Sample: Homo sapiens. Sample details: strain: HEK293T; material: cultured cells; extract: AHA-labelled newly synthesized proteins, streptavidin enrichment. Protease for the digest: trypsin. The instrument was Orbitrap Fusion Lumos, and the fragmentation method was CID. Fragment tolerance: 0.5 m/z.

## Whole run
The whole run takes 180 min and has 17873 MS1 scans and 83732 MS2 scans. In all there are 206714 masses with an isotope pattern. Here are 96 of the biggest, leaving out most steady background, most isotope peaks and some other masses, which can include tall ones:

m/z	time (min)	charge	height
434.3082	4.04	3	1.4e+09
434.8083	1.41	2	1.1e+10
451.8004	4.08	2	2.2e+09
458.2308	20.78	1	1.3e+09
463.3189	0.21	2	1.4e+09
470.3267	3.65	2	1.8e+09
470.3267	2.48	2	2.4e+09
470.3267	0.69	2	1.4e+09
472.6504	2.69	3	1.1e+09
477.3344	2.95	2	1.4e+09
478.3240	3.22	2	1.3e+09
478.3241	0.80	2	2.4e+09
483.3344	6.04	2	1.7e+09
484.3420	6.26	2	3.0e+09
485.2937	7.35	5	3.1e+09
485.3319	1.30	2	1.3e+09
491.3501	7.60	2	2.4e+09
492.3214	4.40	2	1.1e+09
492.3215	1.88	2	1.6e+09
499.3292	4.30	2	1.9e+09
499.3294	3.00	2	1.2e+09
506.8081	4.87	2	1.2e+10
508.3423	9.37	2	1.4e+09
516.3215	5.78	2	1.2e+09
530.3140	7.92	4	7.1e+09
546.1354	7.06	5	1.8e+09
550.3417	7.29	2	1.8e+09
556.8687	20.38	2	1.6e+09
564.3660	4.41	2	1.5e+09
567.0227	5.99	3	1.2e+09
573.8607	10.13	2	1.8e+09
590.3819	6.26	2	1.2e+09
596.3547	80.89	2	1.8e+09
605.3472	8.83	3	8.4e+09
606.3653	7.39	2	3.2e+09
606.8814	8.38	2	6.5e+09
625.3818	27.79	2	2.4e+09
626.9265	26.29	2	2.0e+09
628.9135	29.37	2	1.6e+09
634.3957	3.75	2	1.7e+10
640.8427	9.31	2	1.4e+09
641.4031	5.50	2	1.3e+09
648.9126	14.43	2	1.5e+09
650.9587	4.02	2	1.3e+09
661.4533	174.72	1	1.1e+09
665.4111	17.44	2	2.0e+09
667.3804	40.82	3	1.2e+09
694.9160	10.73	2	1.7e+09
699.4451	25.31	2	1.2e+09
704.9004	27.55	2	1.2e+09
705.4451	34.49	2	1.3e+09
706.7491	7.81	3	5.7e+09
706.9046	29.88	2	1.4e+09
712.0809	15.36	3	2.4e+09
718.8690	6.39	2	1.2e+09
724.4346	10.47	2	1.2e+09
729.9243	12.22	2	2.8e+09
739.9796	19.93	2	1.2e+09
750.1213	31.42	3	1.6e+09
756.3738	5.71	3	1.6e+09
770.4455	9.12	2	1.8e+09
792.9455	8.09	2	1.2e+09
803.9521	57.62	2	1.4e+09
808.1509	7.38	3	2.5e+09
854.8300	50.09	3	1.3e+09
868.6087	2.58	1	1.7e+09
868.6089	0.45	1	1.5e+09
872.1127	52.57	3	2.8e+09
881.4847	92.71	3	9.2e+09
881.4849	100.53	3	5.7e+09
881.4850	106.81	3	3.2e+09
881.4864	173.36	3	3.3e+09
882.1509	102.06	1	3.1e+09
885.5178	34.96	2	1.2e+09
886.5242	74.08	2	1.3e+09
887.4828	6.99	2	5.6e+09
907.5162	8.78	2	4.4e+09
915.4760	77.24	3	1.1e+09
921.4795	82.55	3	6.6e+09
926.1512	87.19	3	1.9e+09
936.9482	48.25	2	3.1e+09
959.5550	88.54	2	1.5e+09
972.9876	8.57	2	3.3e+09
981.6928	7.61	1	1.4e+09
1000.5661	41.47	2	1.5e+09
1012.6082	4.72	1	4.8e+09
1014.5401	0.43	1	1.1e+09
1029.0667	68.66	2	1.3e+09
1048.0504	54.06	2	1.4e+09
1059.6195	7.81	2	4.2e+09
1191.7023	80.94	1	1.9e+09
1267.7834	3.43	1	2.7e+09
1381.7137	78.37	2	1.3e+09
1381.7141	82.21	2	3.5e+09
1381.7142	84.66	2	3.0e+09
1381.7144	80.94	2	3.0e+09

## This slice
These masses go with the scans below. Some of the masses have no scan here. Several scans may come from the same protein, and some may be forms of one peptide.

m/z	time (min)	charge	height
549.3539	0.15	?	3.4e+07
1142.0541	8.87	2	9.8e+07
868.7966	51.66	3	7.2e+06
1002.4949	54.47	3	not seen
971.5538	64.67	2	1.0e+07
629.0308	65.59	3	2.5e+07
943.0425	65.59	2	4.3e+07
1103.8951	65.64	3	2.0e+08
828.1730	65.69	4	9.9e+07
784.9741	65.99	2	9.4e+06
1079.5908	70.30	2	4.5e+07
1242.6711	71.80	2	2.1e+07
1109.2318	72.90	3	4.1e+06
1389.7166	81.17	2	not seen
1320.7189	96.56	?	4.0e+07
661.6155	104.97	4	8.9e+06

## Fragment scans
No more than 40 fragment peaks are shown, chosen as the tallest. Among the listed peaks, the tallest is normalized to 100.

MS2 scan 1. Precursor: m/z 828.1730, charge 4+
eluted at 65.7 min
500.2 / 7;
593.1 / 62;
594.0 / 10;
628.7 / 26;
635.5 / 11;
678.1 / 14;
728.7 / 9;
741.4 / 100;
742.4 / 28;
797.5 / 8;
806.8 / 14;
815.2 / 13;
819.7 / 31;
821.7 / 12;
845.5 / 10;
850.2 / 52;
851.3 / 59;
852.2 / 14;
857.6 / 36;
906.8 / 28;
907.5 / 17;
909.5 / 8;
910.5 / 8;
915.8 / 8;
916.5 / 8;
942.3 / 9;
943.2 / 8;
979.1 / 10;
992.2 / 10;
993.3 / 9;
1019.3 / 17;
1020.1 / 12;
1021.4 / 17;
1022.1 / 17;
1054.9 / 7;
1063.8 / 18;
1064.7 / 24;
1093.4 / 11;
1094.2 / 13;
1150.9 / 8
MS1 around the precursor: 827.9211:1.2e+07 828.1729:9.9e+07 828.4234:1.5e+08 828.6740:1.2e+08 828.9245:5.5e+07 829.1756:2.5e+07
Putative peptide: [+304.2071]-YDSAPATDGSGTALGWTVAWK[+304.2071]NNYR
Match confidence: confident, 99%
Fragment annotation: y5^2 (500.2) | y6^2 (593.1) | y13^3 or y7^2 (628.7) | y8^2 (678.1) | y9^2 (728.7) | b4 (741.4) | b4 13C (742.4) | b14-H2O^2 (797.5) | b14^2 (806.8) | y11^2 (850.2) | y21^3 (857.6) | y12^2 (906.8) | b6 (909.5) | y13^2 (942.3) | y15^2 (1021.4) | b19^2 (1063.8) | y16^2 (1064.7) | y17^2 (1093.4) | y18^2 (1150.9)

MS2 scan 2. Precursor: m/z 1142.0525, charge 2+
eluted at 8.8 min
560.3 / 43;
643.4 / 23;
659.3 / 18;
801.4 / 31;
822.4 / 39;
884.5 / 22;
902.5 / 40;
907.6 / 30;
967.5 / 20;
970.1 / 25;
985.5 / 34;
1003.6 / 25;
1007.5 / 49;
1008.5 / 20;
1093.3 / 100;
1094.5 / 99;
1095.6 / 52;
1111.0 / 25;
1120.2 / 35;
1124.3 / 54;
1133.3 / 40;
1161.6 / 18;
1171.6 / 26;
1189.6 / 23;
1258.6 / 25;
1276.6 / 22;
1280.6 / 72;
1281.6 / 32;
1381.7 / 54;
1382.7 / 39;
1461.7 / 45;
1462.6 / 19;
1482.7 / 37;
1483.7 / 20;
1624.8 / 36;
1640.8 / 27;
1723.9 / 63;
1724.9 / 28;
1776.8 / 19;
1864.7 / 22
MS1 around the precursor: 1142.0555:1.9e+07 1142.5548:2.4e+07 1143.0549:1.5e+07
Putative peptide: [+304.2071]-NAH[+15.9949]SATTWSGQYVGGAEAR
Match confidence: leaning, 75%
Fragment annotation: y6 (560.3) | b3 (643.4) | y7 (659.3) | b5 (801.4) | y8 (822.4) | b6-H2O (884.5) | b6 (902.5) | b7-H2O (985.5) | b7 (1003.6) | y10 (1007.5) | y10 13C (1008.5) | y11 (1094.5) | y11 13C (1095.6) | precursor-H2O^2 (1133.3) | a8 (1161.6) | b8-H2O (1171.6) | b8 (1189.6) | b9-H2O (1258.6) | b9 (1276.6) | y12 (1280.6) | y12 13C (1281.6) | y13 (1381.7) | y13 13C (1382.7) | b11 (1461.7) | b11 13C (1462.6) | y14 (1482.7) | y14 13C (1483.7) | b12 (1624.8) | y16 (1640.8) | b13 (1723.9) | b13 13C (1724.9) | y17-NH3 (1776.8) | y18 (1864.7)

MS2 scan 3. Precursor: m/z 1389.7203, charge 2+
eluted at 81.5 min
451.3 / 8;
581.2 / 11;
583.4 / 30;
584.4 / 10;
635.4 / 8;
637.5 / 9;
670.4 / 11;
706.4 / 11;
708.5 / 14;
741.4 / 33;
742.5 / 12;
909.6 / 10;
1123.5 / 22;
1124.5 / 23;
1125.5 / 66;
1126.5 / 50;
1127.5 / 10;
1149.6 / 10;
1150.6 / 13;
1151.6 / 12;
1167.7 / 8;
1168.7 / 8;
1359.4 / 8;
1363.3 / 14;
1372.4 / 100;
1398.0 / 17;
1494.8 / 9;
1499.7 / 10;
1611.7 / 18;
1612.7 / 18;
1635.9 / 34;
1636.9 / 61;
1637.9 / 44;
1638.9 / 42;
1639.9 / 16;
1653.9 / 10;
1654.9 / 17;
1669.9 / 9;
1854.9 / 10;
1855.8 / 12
Putative peptide: unassigned

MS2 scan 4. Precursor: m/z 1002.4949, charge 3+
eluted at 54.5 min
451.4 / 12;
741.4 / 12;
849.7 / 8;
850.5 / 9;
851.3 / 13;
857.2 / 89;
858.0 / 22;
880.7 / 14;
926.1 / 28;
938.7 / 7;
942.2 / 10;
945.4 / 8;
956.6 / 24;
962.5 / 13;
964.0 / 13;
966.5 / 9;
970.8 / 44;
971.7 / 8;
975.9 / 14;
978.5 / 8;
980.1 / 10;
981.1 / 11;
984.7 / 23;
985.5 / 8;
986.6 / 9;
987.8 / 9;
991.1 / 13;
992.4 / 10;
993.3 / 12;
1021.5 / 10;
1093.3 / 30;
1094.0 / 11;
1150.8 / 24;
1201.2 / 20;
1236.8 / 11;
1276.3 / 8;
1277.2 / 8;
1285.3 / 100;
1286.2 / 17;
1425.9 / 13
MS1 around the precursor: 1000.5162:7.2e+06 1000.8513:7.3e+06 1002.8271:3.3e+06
Against scan 1, the neutral mass is about 304.20 Da lighter. Shared peaks include scan 1's y13^2, y15^2, y17^2, y18^2 and y21^3.
Putative peptide: YDSAPATDGSGTALGWTVAWK[+304.2071]NNYR
Match confidence: fairly confident, 90%
Fragment annotation: y21^3 (857.2) | y13^2 (942.2) | y14^2 (992.4) | y15^2 (1021.5) | y17^2 (1093.3) | y18^2 (1150.8) | y19^2 (1201.2) | y20^2 (1236.8) | y21-H2O^2 (1276.3) | y21^2 (1285.3)

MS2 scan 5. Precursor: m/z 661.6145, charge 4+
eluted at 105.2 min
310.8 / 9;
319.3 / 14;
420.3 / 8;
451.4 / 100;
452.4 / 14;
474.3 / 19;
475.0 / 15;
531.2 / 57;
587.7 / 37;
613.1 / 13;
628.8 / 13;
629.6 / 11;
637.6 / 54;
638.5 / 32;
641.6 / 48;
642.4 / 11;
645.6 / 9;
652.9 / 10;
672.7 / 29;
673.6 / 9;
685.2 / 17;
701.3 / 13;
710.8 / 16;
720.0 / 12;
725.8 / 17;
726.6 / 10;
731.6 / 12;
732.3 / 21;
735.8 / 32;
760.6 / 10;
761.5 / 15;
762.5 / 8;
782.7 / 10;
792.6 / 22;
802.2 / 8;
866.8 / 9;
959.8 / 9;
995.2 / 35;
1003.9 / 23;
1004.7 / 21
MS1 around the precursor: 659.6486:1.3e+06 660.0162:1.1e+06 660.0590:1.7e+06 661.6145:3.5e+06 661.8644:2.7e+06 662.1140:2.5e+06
Putative peptide: [+304.2071]-IN[+0.9840]TQWLLTSGTTEANAWK[+304.2071]
Match confidence: doubtful, 30%
Alternatives: [+304.2071]-INTQ[+0.9840]WLLTSGTTEANAWK[+304.2071] (doubtful, 25%); [+304.2071]-INTQWLLTSGTTEAN[+0.9840]AWK[+304.2071] (doubtful, 15%); [+304.2071]-INTQWLLTSGTTEANAWK[+304.2071] at M+1 (doubtful, 10%)
Fragment annotation under the best match: y2^2 (319.3) | y1 (451.4) | y1 13C (452.4) | y8^2 (613.1) | y2 (637.6) | y9^2 (641.6) | y10^2 (685.2) | b10^2 (710.8) | y11^2 (735.8) | b15-H2O^2 (959.8) | b16-H2O^2 (995.2) | b16^2 (1003.9)

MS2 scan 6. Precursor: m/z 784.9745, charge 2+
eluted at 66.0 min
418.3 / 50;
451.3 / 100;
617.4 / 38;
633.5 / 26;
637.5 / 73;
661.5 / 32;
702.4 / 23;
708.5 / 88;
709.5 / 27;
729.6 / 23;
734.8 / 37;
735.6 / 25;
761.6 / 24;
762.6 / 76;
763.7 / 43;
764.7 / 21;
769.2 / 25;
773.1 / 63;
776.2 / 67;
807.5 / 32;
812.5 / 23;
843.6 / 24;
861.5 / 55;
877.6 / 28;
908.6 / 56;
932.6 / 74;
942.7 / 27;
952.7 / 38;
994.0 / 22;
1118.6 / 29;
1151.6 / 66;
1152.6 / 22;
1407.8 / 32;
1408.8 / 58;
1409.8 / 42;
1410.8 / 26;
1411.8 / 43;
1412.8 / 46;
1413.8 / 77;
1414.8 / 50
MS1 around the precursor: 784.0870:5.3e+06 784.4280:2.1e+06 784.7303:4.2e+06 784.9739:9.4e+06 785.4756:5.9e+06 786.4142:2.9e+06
Putative peptide: [+304.2071]-LGWTVAWK[+304.2071]
Match confidence: confident, 99%
Fragment annotation: b1 (418.3) | y1 (451.3) | a3 (633.5) | y2 (637.5) | b3 (661.5) | y3 (708.5) | y3 13C (709.5) | b4 (762.6) | b4 13C (763.7) | precursor-H2O^2 (776.2) | y4 (807.5) | b5-H2O (843.6) | b5 (861.5) | y5 (908.6) | b6 (932.6) | b7 (1118.6) | y7 (1151.6) | y7 13C (1152.6)

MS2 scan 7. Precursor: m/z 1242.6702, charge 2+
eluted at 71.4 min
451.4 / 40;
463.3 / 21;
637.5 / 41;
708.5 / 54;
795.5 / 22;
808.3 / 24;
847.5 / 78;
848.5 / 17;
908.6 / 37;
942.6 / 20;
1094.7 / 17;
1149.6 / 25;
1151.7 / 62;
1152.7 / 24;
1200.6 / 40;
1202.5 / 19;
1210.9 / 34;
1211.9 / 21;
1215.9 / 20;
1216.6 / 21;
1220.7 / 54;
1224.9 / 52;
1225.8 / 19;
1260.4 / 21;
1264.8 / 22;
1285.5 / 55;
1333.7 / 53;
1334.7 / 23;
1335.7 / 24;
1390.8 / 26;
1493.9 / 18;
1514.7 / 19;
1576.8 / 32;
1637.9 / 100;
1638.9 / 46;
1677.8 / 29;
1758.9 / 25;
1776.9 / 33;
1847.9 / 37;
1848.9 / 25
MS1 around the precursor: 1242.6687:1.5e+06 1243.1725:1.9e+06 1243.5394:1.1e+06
Relative to scan 6, this peptide measures about 915.39 Da heavier. Recurring here: that scan's y1, y2, y3, y5 and y7. Moved by the same mass: scan 6's b1 to 1333.7 (b12 here), b3 to 1576.8 (b14 here), b4 to 1677.8 (b15 here), b5 to 1776.9 (b16 here), b6 to 1847.9 (b17 here).
Putative peptide: [+304.2071]-SAPATDGSGTALGWTVAWK[+304.2071]
Match confidence: confident, 99%
Fragment annotation: y1 (451.4) | b2 (463.3) | y2 (637.5) | y3 (708.5) | b6 (847.5) | b6 13C (848.5) | y5 (908.6) | y6 (1094.7) | b10 (1149.6) | y7 (1151.7) | y7 13C (1152.7) | b11-H2O (1202.5) | b11 (1220.7) | y8 (1264.8) | b12 (1333.7) | b12 13C (1334.7) | y9 (1335.7) | b13 (1390.8) | y11 (1493.9) | b14 (1576.8) | y13 (1637.9) | y13 13C (1638.9) | b15 (1677.8) | b16-H2O (1758.9) | b16 (1776.9) | b17 (1847.9) | b17 13C (1848.9)

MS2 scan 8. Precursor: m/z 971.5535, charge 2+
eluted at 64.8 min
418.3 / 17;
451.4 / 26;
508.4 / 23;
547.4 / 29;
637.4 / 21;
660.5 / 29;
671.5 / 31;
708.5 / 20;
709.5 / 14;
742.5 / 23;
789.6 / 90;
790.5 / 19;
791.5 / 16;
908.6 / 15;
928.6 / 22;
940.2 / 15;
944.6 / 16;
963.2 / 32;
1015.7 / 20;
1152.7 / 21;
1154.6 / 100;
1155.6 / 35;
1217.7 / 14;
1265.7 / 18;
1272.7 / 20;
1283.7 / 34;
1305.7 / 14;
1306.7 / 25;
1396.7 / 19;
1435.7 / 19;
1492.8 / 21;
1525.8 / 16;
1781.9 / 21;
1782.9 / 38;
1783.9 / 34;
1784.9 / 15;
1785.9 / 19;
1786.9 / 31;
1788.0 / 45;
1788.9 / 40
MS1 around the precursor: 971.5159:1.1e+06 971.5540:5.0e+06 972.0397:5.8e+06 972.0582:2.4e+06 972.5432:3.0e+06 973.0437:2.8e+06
Compared with scan 6, this peptide measures about 373.16 Da heavier. Recurring here: that scan's y1, y2, y3 and y5. Shifted by that mass: scan 6's b6 to 1305.7 (b11 here).
Putative peptide: [+304.2071]-GSGTALGWTVAWK[+304.2071]
Match confidence: confident, 99%
Fragment annotation: y1 (451.4) | y2 (637.4) | b5-H2O (660.5) | y3 (708.5) | y4-H2O (789.6) | y4-H2O 13C (790.5) | y5 (908.6) | b11 (1305.7)

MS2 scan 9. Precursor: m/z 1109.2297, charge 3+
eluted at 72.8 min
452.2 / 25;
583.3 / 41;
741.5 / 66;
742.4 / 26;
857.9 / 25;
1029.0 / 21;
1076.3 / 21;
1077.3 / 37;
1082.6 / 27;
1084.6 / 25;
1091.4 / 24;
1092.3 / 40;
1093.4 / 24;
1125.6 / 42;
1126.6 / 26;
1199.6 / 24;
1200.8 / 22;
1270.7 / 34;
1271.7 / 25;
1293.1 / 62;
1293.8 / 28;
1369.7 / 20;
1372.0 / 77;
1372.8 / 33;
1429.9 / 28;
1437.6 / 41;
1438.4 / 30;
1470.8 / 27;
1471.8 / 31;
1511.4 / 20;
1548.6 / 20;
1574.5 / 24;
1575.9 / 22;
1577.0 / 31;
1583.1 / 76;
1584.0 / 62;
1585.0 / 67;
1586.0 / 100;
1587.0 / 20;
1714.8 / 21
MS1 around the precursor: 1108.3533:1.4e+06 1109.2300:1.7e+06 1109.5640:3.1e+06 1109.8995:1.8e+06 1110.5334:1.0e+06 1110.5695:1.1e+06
Putative peptide: [+304.2071]-YDSAPATDGSGTALGWTVAW[+15.9949]K[+304.2071]NNYR
Match confidence: doubtful, 30%
Fragment annotation: y3 (452.2) | b2 (583.3) | b4 (741.5) | b4 13C (742.4) | y11^2 (857.9) | y15^2 (1029.0) | b8 (1125.6) | b8 13C (1126.6) | y21^2 (1293.1) | y23^2 or b21-H2O^2 (1372.0) | y24^2 (1429.9) | b22^2 (1437.6) | y9 (1471.8) | y11 (1714.8)

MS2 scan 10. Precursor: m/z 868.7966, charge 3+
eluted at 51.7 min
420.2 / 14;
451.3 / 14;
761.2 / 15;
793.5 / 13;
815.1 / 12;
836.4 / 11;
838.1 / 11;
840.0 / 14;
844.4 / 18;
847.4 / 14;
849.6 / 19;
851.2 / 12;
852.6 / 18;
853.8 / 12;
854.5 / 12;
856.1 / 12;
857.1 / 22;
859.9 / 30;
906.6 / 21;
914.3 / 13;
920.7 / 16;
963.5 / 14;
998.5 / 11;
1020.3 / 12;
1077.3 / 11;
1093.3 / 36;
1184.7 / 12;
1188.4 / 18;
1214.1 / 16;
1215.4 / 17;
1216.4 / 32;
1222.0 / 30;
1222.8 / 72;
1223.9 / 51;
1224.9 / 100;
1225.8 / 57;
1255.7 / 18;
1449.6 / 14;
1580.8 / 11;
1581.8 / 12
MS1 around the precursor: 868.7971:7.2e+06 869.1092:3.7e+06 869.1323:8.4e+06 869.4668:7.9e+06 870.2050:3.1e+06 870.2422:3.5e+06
Putative peptide: [+304.2071]-DGSGTALGWTVAWK[+304.2071]NNYR
Match confidence: confident, 99%
Fragment annotation: b1 (420.2) | b6 (793.5) | b7 or y12^2 (906.6) | b8 (963.5) | y5 (998.5) | b14^2 (1020.3) | b15^2 (1077.3) | y17^2 (1093.3) | y6 (1184.7) | y7 (1255.7)

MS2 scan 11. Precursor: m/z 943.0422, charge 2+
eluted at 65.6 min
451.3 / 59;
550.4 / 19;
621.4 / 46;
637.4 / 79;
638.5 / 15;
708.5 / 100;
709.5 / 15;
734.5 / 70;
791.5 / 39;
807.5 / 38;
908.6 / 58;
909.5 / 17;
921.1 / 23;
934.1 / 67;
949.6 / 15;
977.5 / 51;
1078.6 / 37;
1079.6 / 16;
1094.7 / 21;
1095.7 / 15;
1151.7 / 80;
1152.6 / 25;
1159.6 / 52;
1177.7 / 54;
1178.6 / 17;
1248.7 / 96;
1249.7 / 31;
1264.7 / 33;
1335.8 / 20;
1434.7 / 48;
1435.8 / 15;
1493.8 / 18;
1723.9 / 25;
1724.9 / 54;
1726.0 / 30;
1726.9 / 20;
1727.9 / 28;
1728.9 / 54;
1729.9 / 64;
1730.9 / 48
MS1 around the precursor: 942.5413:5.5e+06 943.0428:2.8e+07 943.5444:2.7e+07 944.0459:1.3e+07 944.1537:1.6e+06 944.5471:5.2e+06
Relative to scan 8, this peptide measures about 57.02 Da lighter. Shared peaks include that scan's y1, y2, y3 and y5. Moved by the same mass: that scan's b11 to 1248.7 (b10 here).
Putative peptide: [+304.2071]-SGTALGWTVAWK[+304.2071]
Match confidence: confident, 99%
Fragment annotation: y1 (451.3) | b3 (550.4) | b4 (621.4) | y2 (637.4) | y2 13C (638.5) | y3 (708.5) | y3 13C (709.5) | b5 (734.5) | b6 (791.5) | y4 (807.5) | y5 (908.6) | y5 13C (909.5) | precursor-H2O^2 (934.1) | a7 (949.6) | b7 (977.5) | b8 (1078.6) | b8 13C (1079.6) | y6 (1094.7) | y6 13C (1095.7) | y7 (1151.7) | y7 13C (1152.6) | b9-H2O (1159.6) | b9 (1177.7) | b9 13C (1178.6) | b10 (1248.7) | b10 13C (1249.7) | y8 (1264.7) | y9 (1335.8) | b11 (1434.7) | b11 13C (1435.8) | y11 (1493.8)

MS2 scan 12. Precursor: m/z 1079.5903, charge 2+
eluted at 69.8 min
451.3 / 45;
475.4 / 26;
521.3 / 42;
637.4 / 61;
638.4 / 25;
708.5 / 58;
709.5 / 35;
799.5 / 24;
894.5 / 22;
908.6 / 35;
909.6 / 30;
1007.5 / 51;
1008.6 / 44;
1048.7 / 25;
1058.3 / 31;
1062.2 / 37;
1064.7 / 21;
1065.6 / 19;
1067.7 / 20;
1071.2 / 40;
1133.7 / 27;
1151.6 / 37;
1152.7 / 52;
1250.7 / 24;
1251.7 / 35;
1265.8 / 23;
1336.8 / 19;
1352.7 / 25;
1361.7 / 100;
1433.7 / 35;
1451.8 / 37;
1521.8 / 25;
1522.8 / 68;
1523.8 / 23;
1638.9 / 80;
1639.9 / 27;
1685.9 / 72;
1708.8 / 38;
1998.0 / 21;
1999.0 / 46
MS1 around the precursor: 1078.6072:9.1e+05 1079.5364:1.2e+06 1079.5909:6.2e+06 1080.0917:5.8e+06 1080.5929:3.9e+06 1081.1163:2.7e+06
Against scan 8, the neutral mass is about 216.07 Da heavier. Shared peaks include scan 8's y1, y2, y3 and y5. Shifted by that mass: that scan's b11 to 1521.8 (b13 here).
Putative peptide: [+304.2071]-TDGSGTALGWTVAWK[+304.2071]
Match confidence: confident, 99%
Fragment annotation: y1 (451.3) | b2 (521.3) | y2 (637.4) | y2 13C (638.4) | y3 (708.5) | y3 13C (709.5) | b7 (894.5) | y5 (908.6) | b8 (1007.5) | b9 (1064.7) | y7-H2O (1133.7) | y7 (1151.6) | b10 (1250.7) | b13 (1521.8)

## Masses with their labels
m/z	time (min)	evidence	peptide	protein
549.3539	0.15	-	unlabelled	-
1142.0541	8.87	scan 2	[+304.2071]-NAH[+15.9949]SATTWSGQYVGGAEAR (uncertain)	Streptavidin (P22629) of Streptomyces avidinii, a contaminant, if the peptide is right
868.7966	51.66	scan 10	[+304.2071]-DGSGTALGWTVAWK[+304.2071]NNYR	Streptavidin (P22629) of Streptomyces avidinii, a contaminant
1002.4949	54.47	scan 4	YDSAPATDGSGTALGWTVAWK[+304.2071]NNYR	Streptavidin (P22629) of Streptomyces avidinii, a contaminant
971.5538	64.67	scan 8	[+304.2071]-GSGTALGWTVAWK[+304.2071]	Streptavidin (P22629) of Streptomyces avidinii, a contaminant
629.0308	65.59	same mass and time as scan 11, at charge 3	[+304.2071]-SGTALGWTVAWK[+304.2071]	Streptavidin (P22629) of Streptomyces avidinii, a contaminant
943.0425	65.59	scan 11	[+304.2071]-SGTALGWTVAWK[+304.2071]	Streptavidin (P22629) of Streptomyces avidinii, a contaminant
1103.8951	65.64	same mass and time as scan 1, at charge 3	[+304.2071]-YDSAPATDGSGTALGWTVAWK[+304.2071]NNYR	Streptavidin (P22629) of Streptomyces avidinii, a contaminant
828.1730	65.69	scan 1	[+304.2071]-YDSAPATDGSGTALGWTVAWK[+304.2071]NNYR	Streptavidin (P22629) of Streptomyces avidinii, a contaminant
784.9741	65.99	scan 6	[+304.2071]-LGWTVAWK[+304.2071]	Streptavidin (P22629) of Streptomyces avidinii, a contaminant
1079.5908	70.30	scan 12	[+304.2071]-TDGSGTALGWTVAWK[+304.2071]	Streptavidin (P22629) of Streptomyces avidinii, a contaminant
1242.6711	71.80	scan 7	[+304.2071]-SAPATDGSGTALGWTVAWK[+304.2071]	Streptavidin (P22629) of Streptomyces avidinii, a contaminant
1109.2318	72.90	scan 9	[+304.2071]-YDSAPATDGSGTALGWTVAW[+15.9949]K[+304.2071]NNYR (only a guess)	Streptavidin (P22629) of Streptomyces avidinii, a contaminant, if the peptide is right
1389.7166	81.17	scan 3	unlabelled	-
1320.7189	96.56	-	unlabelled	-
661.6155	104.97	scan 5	[+304.2071]-IN[+0.9840]TQWLLTSGTTEANAWK[+304.2071] (only a guess)	Streptavidin (P22629) of Streptomyces avidinii, a contaminant, if the peptide is right

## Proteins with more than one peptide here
- Scans 1, 4, 6, 7, 8, 10, 11 and 12: 7 peptides of Streptavidin (P22629, Streptomyces avidinii), a common contaminant. These scans cover residues 84-108 of its 183 residues. Scans 2, 5 and 9 may belong here too.